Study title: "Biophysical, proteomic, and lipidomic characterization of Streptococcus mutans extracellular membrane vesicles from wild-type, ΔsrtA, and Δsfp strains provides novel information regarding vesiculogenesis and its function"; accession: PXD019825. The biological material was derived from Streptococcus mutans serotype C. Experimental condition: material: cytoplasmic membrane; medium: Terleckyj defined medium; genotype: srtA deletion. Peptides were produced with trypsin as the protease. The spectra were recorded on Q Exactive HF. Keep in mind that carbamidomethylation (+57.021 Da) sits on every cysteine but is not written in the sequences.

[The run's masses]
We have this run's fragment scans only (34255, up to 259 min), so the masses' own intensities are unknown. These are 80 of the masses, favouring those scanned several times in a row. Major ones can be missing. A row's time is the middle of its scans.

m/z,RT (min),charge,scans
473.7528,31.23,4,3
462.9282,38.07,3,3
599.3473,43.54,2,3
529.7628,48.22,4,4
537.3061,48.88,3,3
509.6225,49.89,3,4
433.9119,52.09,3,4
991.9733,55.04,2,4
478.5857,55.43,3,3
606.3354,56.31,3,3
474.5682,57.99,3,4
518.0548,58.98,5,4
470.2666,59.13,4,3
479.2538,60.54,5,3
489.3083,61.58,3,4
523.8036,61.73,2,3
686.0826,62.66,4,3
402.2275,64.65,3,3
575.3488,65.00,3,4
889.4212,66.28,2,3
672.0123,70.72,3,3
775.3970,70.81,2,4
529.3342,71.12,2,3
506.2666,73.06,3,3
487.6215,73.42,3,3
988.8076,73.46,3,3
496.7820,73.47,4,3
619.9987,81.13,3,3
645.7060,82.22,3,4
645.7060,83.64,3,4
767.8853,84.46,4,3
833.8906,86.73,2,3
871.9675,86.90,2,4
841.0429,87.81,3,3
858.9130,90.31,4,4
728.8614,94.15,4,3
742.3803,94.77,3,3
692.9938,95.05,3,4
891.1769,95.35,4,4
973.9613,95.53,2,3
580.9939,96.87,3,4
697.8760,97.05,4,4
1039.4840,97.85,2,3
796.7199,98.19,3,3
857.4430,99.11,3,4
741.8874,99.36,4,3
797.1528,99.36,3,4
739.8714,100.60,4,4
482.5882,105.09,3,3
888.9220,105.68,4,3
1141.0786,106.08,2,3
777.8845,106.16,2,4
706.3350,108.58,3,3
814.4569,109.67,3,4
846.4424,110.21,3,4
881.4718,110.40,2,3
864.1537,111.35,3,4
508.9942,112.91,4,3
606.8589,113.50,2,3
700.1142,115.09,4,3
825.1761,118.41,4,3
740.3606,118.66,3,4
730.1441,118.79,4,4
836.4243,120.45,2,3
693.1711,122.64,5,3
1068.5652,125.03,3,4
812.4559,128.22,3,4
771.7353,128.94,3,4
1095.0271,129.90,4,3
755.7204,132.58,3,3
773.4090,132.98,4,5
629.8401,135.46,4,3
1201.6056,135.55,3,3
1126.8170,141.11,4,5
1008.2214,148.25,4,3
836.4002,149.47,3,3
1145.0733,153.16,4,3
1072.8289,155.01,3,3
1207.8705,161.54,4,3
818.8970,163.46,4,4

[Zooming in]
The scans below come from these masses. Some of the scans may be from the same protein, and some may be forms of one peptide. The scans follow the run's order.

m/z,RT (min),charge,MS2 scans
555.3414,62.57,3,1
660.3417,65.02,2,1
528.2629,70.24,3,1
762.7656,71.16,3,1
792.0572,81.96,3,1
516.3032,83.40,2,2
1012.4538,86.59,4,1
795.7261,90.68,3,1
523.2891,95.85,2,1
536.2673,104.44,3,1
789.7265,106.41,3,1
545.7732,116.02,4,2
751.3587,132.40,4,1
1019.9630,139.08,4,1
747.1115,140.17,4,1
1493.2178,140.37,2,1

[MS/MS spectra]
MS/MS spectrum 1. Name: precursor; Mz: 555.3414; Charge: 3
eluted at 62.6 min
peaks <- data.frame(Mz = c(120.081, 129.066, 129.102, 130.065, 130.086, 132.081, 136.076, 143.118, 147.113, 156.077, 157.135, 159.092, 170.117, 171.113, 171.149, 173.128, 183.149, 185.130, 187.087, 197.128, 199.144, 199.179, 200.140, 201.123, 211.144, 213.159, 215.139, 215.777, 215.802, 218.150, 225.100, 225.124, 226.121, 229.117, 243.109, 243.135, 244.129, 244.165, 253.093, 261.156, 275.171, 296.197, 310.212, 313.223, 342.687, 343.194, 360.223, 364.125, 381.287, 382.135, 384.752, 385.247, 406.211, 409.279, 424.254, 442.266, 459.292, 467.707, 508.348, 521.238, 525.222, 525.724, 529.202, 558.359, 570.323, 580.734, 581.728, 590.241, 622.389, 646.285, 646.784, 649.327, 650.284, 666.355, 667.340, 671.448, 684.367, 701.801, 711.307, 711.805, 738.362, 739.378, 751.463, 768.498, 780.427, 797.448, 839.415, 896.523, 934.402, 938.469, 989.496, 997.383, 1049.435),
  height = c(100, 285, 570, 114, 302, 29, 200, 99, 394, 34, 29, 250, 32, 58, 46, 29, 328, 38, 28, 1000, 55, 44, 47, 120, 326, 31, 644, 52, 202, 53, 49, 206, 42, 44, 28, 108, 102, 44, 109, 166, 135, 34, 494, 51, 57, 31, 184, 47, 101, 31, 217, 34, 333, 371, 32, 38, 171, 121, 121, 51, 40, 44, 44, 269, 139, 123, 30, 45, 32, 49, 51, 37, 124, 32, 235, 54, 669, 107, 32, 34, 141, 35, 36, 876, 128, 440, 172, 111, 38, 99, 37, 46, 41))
Call: KALEQNLVPIVVVNK
Confidence in the match: 0.99
Alternatives: none
Ions assigned: [(129.102, "y1-H2O"), (130.086, "y1-NH3"), (147.113, "y1"), (200.140, "b2"), (244.129, "y2-NH3"), (261.156, "y2"), (296.197, "b3-NH3"), (310.212, "internal LVP"), (313.223, "b3"), (342.687, "b6^2"), (343.194, "y3-NH3"), (360.223, "y3"), (384.752, "y7^2"), (409.279, "internal VPIV"), (424.254, "b4-H2O"), (442.266, "b4"), (459.292, "y4"), (508.348, "internal PIVVV"), (558.359, "y5"), (570.323, "b5"), (622.389, "internal PIVVVN"), (666.355, "b6-H2O"), (667.340, "b6-NH3"), (671.448, "y6"), (684.367, "b6"), (751.463, "y7-NH3"), (768.498, "y7"), (780.427, "b7-NH3"), (797.448, "b7"), (896.523, "b8")]

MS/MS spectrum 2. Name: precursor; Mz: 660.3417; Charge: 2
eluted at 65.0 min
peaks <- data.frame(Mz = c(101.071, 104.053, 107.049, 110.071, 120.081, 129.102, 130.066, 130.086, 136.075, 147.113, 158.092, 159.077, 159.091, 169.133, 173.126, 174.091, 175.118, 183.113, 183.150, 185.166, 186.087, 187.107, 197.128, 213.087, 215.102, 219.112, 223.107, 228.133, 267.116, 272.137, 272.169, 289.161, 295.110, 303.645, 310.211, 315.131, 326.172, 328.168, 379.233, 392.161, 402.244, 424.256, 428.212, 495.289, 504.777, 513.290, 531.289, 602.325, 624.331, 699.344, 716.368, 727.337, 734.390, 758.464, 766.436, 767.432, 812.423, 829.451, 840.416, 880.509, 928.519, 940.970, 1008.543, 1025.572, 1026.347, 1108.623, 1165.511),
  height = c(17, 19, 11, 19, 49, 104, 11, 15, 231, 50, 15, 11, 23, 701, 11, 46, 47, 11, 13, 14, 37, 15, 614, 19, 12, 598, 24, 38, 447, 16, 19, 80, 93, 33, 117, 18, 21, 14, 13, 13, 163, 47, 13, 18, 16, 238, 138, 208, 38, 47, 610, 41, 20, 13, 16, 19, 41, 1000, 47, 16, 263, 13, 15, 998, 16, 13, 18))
Call: YMPVINAEIGGR
Confidence in the match: 0.99
Alternatives: none
Ions assigned: [(104.053, "imm M"), (136.075, "imm Y"), (158.092, "y1-NH3"), (169.133, "internal PV-CO"), (175.118, "y1"), (186.087, "internal NA"), (197.128, "internal PV"), (228.133, "internal IN"), (267.116, "a2"), (272.137, "y3-NH3"), (289.161, "y3"), (295.110, "b2"), (310.211, "internal PVI"), (315.131, "internal NAE"), (328.168, "internal MPV"), (392.161, "b3"), (402.244, "y4"), (424.256, "internal PVIN"), (428.212, "internal INAE"), (495.289, "internal PVINA"), (504.777, "y10-NH3^2"), (513.290, "y10^2"), (531.289, "y5"), (602.325, "y6"), (624.331, "internal PVINAE"), (699.344, "y7-NH3"), (716.368, "y7"), (812.423, "y8-NH3"), (829.451, "y8"), (928.519, "y9"), (1008.543, "y10-NH3"), (1025.572, "y10")]

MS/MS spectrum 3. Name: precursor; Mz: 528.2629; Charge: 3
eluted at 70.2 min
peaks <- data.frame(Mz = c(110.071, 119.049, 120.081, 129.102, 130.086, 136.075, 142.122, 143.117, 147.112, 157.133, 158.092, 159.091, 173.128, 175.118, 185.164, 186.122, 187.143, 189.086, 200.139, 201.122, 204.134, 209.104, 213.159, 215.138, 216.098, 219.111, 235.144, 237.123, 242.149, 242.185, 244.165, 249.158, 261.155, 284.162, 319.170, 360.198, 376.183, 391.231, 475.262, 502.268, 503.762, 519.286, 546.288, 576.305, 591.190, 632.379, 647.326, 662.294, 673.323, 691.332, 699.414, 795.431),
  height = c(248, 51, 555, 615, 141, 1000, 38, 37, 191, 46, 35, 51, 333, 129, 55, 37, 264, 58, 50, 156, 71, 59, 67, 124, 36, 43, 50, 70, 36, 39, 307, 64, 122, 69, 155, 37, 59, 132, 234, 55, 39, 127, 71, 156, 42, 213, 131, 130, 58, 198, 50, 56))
Call: TSIVFDEVDTGVSGR with an M+1 precursor
Confidence in the match: 0.90
Alternatives: none
Ions assigned: [(120.081, "imm F"), (158.092, "y1-NH3"), (175.118, "y1"), (189.086, "b2"), (284.162, "b3-H2O"), (319.170, "y3"), (475.262, "y5"), (576.305, "y6"), (673.323, "y7-H2O"), (691.332, "y7")]

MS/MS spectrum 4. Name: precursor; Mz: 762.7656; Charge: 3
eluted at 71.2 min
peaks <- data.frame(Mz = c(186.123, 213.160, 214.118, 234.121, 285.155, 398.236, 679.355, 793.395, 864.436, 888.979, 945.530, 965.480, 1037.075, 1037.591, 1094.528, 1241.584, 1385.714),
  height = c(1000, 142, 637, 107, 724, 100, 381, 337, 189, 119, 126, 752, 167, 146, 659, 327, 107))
Call: NVAIIAHVDHGKTTLVDELLK
Confidence in the match: 0.60
Alternatives: none
Ions assigned: [(186.123, "a2"), (213.160, "internal LV"), (214.118, "b2"), (285.155, "b3"), (398.236, "b4"), (1037.075, "y19^2")]

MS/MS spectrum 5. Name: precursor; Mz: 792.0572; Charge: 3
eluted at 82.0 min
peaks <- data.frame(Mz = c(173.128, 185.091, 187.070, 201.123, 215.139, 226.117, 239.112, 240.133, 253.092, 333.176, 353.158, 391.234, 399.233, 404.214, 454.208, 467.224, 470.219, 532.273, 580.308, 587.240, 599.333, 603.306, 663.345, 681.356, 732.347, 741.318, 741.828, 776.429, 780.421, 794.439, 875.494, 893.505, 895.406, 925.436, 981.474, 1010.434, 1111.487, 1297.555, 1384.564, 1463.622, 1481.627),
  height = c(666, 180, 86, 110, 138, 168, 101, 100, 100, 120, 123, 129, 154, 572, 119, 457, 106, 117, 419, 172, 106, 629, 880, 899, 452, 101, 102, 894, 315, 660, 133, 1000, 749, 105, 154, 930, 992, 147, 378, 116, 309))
Call: ITHDLTIVPSWTDYEAQAGEK
Confidence in the match: 0.99
Alternatives: none
Ions assigned: [(185.091, "internal PS"), (187.070, "internal GE"), (215.139, "b2"), (239.112, "internal TH"), (253.092, "internal HD"), (333.176, "y3"), (404.214, "y4"), (467.224, "b4"), (532.273, "y5"), (580.308, "b5"), (603.306, "y6"), (663.345, "b6-H2O"), (681.356, "b6"), (732.347, "y7"), (741.318, "y13^2"), (776.429, "b7-H2O"), (794.439, "b7"), (875.494, "b8-H2O"), (893.505, "b8"), (895.406, "y8"), (1010.434, "y9"), (1111.487, "y10"), (1297.555, "y11"), (1463.622, "y13-H2O"), (1481.627, "y13")]

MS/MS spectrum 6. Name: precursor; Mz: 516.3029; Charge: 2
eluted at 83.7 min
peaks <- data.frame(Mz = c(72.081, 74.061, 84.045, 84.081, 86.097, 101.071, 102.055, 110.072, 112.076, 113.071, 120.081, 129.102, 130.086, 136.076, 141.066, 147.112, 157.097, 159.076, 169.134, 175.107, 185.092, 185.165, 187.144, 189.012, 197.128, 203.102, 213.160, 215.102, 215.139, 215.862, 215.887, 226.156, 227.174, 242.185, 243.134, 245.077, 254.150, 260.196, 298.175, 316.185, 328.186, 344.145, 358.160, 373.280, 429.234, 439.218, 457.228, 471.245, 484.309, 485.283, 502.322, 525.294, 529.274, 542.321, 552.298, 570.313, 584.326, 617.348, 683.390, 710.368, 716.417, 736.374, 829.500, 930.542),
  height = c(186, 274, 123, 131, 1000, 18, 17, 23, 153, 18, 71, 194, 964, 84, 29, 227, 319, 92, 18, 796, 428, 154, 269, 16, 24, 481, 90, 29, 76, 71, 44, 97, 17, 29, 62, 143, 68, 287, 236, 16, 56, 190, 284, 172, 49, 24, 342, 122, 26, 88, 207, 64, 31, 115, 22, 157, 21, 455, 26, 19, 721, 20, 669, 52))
Call: TTLVDELLK
Confidence in the match: 0.99
Alternatives: none
Ions assigned: [(72.081, "imm V"), (74.061, "a1"), (84.045, "imm E-H2O"), (84.081, "imm K-NH3"), (86.097, "imm L/I"), (102.055, "imm E"), (129.102, "y1-H2O"), (130.086, "y1-NH3"), (147.112, "y1"), (175.107, "a2"), (185.092, "b2-H2O"), (185.165, "internal LV-CO"), (187.144, "internal TL-CO"), (197.128, "internal TL-H2O"), (203.102, "b2"), (213.160, "internal LV"), (215.102, "internal VD"), (215.139, "internal TL"), (227.174, "internal LL"), (242.185, "y2-H2O"), (243.134, "internal EL"), (245.077, "internal DE"), (260.196, "y2"), (298.175, "b3-H2O"), (316.185, "b3"), (328.186, "internal LVD"), (344.145, "internal VDE"), (358.160, "internal DEL"), (373.280, "y3"), (429.234, "internal TLVD"), (457.228, "internal LVDE"), (471.245, "internal DELL"), (484.309, "y4-H2O"), (502.322, "y4"), (617.348, "y5"), (716.417, "y6"), (829.500, "y7"), (930.542, "y8")]

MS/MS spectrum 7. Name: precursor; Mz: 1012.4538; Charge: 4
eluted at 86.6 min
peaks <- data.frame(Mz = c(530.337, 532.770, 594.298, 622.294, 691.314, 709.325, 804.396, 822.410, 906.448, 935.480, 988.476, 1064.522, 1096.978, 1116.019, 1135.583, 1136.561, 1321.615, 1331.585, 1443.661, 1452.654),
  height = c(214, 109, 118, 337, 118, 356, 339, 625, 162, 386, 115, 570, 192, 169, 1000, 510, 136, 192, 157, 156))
Call: no reliable match

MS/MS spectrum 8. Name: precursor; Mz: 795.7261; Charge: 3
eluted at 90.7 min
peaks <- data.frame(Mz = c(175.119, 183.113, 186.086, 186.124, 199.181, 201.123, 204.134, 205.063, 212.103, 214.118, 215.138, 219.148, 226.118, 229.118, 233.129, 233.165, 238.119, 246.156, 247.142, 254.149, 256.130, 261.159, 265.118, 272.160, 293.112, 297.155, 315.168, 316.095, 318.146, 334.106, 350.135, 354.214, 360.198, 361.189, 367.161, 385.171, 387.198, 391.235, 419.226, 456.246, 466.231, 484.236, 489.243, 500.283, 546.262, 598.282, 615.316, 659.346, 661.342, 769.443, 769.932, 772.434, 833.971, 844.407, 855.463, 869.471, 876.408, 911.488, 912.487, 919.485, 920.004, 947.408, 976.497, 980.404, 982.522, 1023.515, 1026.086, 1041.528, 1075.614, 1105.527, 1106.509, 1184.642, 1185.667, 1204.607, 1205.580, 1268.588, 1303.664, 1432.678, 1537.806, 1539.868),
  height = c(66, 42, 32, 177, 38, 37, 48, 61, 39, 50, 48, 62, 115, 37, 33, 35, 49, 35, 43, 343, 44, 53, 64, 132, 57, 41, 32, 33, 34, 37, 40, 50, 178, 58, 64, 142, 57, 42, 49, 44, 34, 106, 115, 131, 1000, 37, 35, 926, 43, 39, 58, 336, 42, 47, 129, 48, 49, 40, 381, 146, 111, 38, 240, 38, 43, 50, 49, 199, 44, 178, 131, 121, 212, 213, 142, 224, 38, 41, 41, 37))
Call: GTIFVNPGTEVYEGM[Oxidation]IIGENAR with an M+2 precursor
Confidence in the match: 0.95
Alternatives: none
Ions assigned: [(175.119, "y1"), (186.086, "internal NA"), (186.124, "internal VN-CO"), (201.123, "internal EV-CO"), (205.063, "internal GM[Oxidation]"), (212.103, "internal NP"), (214.118, "internal VN"), (215.138, "internal TI"), (219.148, "internal FV-CO"), (229.118, "internal EV"), (233.165, "internal IF-CO"), (238.119, "internal PGT-H2O"), (246.156, "y2"), (247.142, "internal FV"), (254.149, "b3-H2O"), (256.130, "internal PGT"), (261.159, "internal IF"), (265.118, "y5-NH3^2"), (272.160, "b3"), (293.112, "internal YE"), (316.095, "internal EGM[Oxidation]-H2O"), (318.146, "internal GM[Oxidation]I"), (334.106, "internal EGM[Oxidation]"), (350.135, "internal YEG"), (360.198, "y3"), (361.189, "internal FVN"), (385.171, "internal PGTE"), (391.235, "a4"), (419.226, "b4"), (484.236, "internal PGTEV"), (489.243, "y4"), (500.283, "b5-H2O"), (546.262, "y5"), (615.316, "b6-NH3"), (659.346, "y6"), (772.434, "y7"), (855.463, "y8-CH4SO"), (876.408, "y16^2"), (912.487, "y9-CH4SO"), (976.497, "y9"), (1041.528, "y10-CH4SO"), (1105.527, "y10"), (1268.588, "y11"), (1303.664, "y12-CH4SO")]

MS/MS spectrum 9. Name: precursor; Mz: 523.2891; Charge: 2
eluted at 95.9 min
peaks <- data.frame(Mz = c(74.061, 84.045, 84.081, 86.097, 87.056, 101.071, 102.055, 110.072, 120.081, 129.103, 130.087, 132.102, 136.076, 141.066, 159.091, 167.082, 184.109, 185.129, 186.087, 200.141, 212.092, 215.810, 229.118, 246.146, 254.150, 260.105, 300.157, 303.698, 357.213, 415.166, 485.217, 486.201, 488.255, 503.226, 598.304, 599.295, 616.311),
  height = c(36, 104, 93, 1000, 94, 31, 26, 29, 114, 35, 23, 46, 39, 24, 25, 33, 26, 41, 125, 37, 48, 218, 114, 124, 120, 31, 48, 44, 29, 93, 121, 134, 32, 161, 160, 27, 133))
Call: QMTAAIIANL
Confidence in the match: 0.99
Alternatives: none
Ions assigned: [(74.061, "imm T"), (84.045, "imm Q-NH3"), (86.097, "imm L/I"), (87.056, "imm N"), (101.071, "a1"), (132.102, "y1"), (185.129, "internal AI"), (186.087, "internal AN"), (229.118, "y2-NH3"), (246.146, "y2"), (260.105, "b2"), (300.157, "y3-NH3"), (357.213, "internal TAAI"), (415.166, "b4-NH3"), (485.217, "b5-H2O"), (486.201, "b5-NH3"), (503.226, "b5"), (598.304, "b6-H2O"), (616.311, "b6")]

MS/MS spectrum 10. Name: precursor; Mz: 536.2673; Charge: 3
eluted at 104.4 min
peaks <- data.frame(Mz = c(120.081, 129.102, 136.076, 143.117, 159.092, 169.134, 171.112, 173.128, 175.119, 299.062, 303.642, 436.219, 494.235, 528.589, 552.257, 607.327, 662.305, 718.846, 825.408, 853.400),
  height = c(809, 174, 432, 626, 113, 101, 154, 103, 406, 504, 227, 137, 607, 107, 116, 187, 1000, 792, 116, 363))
Call: GLIGYPTEFLSMTR with a sodium ion in place of a proton (+21.982 Da); the site is not settled
Confidence in the match: 0.90
Alternatives: none
Ions assigned: [(120.081, "imm F"), (136.076, "imm Y"), (143.117, "a2"), (171.112, "b2"), (175.119, "y1"), (494.235, "y4"), (552.257, "y9^2"), (607.327, "y5"), (662.305, "y11^2"), (718.846, "y12^2"), (825.408, "a8"), (853.400, "b8")]

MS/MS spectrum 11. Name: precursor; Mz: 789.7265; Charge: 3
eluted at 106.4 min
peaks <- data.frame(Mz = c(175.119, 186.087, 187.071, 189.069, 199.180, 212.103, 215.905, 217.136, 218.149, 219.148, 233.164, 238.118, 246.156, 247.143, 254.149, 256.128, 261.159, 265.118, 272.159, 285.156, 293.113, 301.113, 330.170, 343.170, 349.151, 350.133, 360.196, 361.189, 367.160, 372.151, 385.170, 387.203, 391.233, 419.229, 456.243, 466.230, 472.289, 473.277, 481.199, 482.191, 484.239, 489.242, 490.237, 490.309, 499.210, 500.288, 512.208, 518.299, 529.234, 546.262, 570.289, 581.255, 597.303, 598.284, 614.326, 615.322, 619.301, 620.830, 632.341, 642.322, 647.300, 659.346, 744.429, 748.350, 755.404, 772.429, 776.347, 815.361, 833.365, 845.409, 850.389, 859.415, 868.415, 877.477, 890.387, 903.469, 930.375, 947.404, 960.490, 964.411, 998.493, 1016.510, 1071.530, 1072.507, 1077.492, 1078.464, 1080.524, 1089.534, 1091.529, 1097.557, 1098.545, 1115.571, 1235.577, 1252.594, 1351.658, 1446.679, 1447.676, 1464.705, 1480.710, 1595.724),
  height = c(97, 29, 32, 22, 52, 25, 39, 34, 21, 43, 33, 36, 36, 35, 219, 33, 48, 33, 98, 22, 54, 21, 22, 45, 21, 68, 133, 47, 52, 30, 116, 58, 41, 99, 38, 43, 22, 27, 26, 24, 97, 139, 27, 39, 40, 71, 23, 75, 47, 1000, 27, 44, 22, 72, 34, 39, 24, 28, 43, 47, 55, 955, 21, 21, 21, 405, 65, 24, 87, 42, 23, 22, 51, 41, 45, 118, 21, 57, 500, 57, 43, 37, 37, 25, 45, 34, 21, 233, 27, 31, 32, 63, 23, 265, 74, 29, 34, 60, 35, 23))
Call: GTIFVNPGTEVYEGMIIGENAR
Confidence in the match: 0.99
Alternatives: none
Ions assigned: [(175.119, "y1"), (186.087, "internal NA"), (187.071, "internal EG"), (189.069, "internal GM"), (212.103, "internal NP"), (219.148, "internal FV-CO"), (233.164, "internal IF-CO"), (238.118, "internal PGT-H2O"), (246.156, "y2"), (247.143, "internal FV"), (254.149, "b3-H2O"), (256.128, "internal PGT"), (261.159, "internal IF"), (265.118, "y5-NH3^2"), (272.159, "b3"), (293.113, "internal YE"), (301.113, "internal GEN"), (343.170, "y3-NH3"), (350.133, "internal YEG"), (360.196, "y3"), (361.189, "internal FVN"), (372.151, "internal GENA"), (385.170, "internal PGTE"), (391.233, "a4"), (419.229, "b4"), (484.239, "internal PGTEV"), (489.242, "y4"), (500.288, "b5-H2O"), (518.299, "b5"), (529.234, "y5-NH3"), (546.262, "y5"), (614.326, "b6-H2O"), (632.341, "b6"), (642.322, "y6-NH3"), (647.300, "internal PGTEVY"), (659.346, "y6"), (755.404, "y7-NH3"), (772.429, "y7"), (859.415, "y16-H2O^2"), (868.415, "y16^2"), (903.469, "y8"), (960.490, "y9"), (998.493, "b10-H2O"), (1016.510, "b10"), (1071.530, "y10-H2O"), (1072.507, "y10-NH3"), (1089.534, "y10"), (1097.557, "b11-H2O"), (1098.545, "b11-NH3"), (1115.571, "b11"), (1235.577, "y11-NH3"), (1252.594, "y11"), (1351.658, "y12"), (1446.679, "b14-H2O"), (1447.676, "b14-NH3"), (1464.705, "b14"), (1480.710, "y13"), (1595.724, "b15")]

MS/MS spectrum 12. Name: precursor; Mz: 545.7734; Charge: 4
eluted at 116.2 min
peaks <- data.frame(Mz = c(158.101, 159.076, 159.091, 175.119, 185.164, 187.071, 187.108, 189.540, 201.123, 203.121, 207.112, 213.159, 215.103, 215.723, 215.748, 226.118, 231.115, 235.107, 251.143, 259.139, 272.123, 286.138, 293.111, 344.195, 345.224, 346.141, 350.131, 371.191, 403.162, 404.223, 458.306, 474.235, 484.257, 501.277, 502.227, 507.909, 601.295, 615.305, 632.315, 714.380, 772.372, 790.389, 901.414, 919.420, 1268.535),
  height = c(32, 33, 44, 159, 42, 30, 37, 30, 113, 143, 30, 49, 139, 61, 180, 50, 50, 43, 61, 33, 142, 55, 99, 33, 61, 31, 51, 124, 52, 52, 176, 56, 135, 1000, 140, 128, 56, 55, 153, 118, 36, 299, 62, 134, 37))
Call: MVDGVVLVVDAYEGTMPQTR
Confidence in the match: 0.99
Alternatives: none
Ions assigned: [(159.076, "internal GT"), (175.119, "y1"), (185.164, "internal VL-CO"), (187.071, "internal DA"), (187.108, "internal VD-CO"), (203.121, "a2"), (207.112, "internal AY-CO"), (213.159, "internal VL"), (215.103, "internal VD"), (226.118, "internal PQ"), (231.115, "b2"), (235.107, "internal AY"), (251.143, "y4^2"), (259.139, "y2-NH3"), (272.123, "internal VDG"), (286.138, "internal VDA"), (293.111, "internal YE"), (346.141, "b3"), (350.131, "internal DAY"), (371.191, "internal VDGV"), (403.162, "b4"), (404.223, "y3"), (474.235, "a5"), (484.257, "y4-NH3"), (501.277, "y4"), (502.227, "b5"), (601.295, "b6"), (632.315, "y5"), (714.380, "b7"), (772.372, "y7-H2O"), (790.389, "y7"), (901.414, "y8-H2O"), (919.420, "y8"), (1268.535, "y11")]

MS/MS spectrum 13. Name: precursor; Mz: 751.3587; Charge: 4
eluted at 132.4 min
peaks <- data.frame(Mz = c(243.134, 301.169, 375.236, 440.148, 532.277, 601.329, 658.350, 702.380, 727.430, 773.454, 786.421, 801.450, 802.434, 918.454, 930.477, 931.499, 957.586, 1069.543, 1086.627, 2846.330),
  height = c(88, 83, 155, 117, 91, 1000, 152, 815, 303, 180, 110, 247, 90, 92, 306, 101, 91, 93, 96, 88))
Call: ILTLEESLEFLNDDEYM[Oxidation]EVTPESIR with an M+1 precursor
Confidence in the match: 0.50
Alternatives: ILTLEESLEFLN[Deamidated]DDEYM[Oxidation]EVTPESIR [0.35]
Either deamidation, or the instrument picked a heavier isotope.
Ions assigned (top candidate): [(243.134, "internal LE"), (301.169, "y5^2"), (375.236, "y3"), (440.148, "internal EYM[Oxidation]"), (601.329, "y5"), (702.380, "y6"), (786.421, "b7"), (801.450, "y7"), (930.477, "y8")]

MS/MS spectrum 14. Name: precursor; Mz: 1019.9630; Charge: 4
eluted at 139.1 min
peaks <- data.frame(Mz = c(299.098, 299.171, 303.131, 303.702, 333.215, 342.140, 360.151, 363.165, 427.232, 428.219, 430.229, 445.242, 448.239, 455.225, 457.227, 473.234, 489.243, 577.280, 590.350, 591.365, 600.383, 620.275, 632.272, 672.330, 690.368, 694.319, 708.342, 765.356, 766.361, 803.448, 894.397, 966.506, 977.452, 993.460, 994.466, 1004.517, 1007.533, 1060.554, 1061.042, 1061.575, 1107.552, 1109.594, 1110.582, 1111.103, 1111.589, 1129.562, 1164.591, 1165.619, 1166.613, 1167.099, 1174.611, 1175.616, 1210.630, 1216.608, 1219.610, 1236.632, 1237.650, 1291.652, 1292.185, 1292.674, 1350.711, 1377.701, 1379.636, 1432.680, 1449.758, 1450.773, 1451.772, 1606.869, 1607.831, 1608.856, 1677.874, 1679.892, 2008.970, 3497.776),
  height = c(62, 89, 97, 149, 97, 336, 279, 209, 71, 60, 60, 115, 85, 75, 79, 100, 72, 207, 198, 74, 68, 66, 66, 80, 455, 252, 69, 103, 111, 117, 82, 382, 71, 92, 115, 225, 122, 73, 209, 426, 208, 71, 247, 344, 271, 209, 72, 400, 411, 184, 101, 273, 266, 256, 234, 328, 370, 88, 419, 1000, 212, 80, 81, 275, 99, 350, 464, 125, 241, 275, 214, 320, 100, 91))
Call: SAMNDLQSLEEYDAEYKDLSNN[Deamidated]LSESYYILEDVSK
Confidence in the match: 0.30
Alternatives: SAMNDLQSLEEYDAEYKDLSN[Deamidated]NLSESYYILEDVSK [0.30]; SAMNDLQSLEEYDAEYKDLSNNLSESYYILEDVSK with an M+1 precursor [0.15]; SAMNDLQ[Deamidated]SLEEYDAEYKDLSNNLSESYYILEDVSK [0.05]
Either deamidation, or the instrument picked a heavier isotope.
Ions assigned (top candidate): [(333.215, "y3"), (430.229, "y4-H2O"), (448.239, "y4"), (577.280, "y5"), (632.272, "b6"), (690.368, "y6"), (708.342, "y12-NH3^2"), (803.448, "y7"), (966.506, "y8"), (1129.562, "y9"), (1216.608, "y10"), (1432.680, "y12")]

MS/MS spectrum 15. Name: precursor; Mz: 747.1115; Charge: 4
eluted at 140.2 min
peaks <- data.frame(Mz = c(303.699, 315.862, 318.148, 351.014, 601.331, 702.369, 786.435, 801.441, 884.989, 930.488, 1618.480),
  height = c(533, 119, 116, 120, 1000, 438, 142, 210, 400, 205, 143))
Call: ILTLEESLEFLNDDEYMEVTPESIR
Confidence in the match: 0.60
Alternatives: none
Ions assigned: [(601.331, "y5"), (702.369, "y6"), (786.435, "b7"), (801.441, "y7"), (930.488, "y8")]

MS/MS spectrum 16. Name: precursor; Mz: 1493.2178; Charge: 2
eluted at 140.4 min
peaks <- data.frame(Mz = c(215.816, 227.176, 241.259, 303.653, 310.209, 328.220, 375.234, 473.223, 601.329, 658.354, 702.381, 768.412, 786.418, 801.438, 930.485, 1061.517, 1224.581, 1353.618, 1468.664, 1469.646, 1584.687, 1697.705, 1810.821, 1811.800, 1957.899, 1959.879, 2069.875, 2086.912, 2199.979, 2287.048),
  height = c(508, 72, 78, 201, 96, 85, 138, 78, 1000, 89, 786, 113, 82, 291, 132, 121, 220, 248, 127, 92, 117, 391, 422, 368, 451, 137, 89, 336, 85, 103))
Call: ILTLEESLEFLNDDEYMEVTPESIR
Confidence in the match: 0.99
Alternatives: none
Ions assigned: [(227.176, "b2"), (310.209, "b3-H2O"), (328.220, "b3"), (375.234, "y3"), (473.223, "internal TLEE"), (601.329, "y5"), (702.381, "y6"), (768.412, "b7-H2O"), (786.418, "b7"), (801.438, "y7"), (930.485, "y8"), (1061.517, "y9"), (1224.581, "y10"), (1353.618, "y11"), (1468.664, "y12"), (1697.705, "y14"), (1810.821, "y15"), (1957.899, "y16"), (2069.875, "y17-NH3"), (2086.912, "y17"), (2199.979, "y18"), (2287.048, "y19")]

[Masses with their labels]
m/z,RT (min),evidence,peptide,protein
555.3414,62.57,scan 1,KALEQNLVPIVVVNK,bipA
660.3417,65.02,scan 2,YMPVINAEIGGR,bipA
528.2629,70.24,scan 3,TSIVFDEVDTGVSGR with an M+1 precursor,recN
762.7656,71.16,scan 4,NVAIIAHVDHGKTTLVDELLK (uncertain),"bipA, if the peptide is right"
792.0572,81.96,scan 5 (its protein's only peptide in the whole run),ITHDLTIVPSWTDYEAQAGEK,prmA (rests on one peptide)
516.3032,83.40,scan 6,TTLVDELLK,bipA
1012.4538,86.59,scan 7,unassigned,-
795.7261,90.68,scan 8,GTIFVNPGTEVYEGM[Oxidation]IIGENAR with an M+2 precursor,bipA
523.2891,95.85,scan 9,QMTAAIIANL,leuB
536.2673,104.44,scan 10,"GLIGYPTEFLSMTR plus a sodium ion in place of a proton (+21.982 Da), site not determined",bipA
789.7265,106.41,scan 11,GTIFVNPGTEVYEGMIIGENAR,bipA
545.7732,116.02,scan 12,MVDGVVLVVDAYEGTMPQTR,bipA
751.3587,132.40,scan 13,ILTLEESLEFLNDDEYM[Oxidation]EVTPESIR with an M+1 precursor (uncertain),bipA
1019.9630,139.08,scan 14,SAMNDLQSLEEYDAEYKDLSNN[Deamidated]LSESYYILEDVSK (uncertain),recN
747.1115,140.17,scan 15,ILTLEESLEFLNDDEYMEVTPESIR (uncertain),"bipA, if the peptide is right"
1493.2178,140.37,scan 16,ILTLEESLEFLNDDEYMEVTPESIR,bipA

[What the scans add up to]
- Scans 1, 2, 6, 8, 10, 11, 12, 13 and 16: 7 peptides of Large ribosomal subunit assembly factor BipA (bipA, Q8DVE5). These scans cover residues 22-30, 94-113, 118-132, 452-465, 477-488, 513-534 and 567-591 of its 614 residues. Scans 4 and 15 may belong here too.
- Scans 3 and 14: 2 peptides of DNA repair protein RecN (recN, A0AAX1K0N0). These scans cover residues 249-283 and 453-467 of its 552 residues.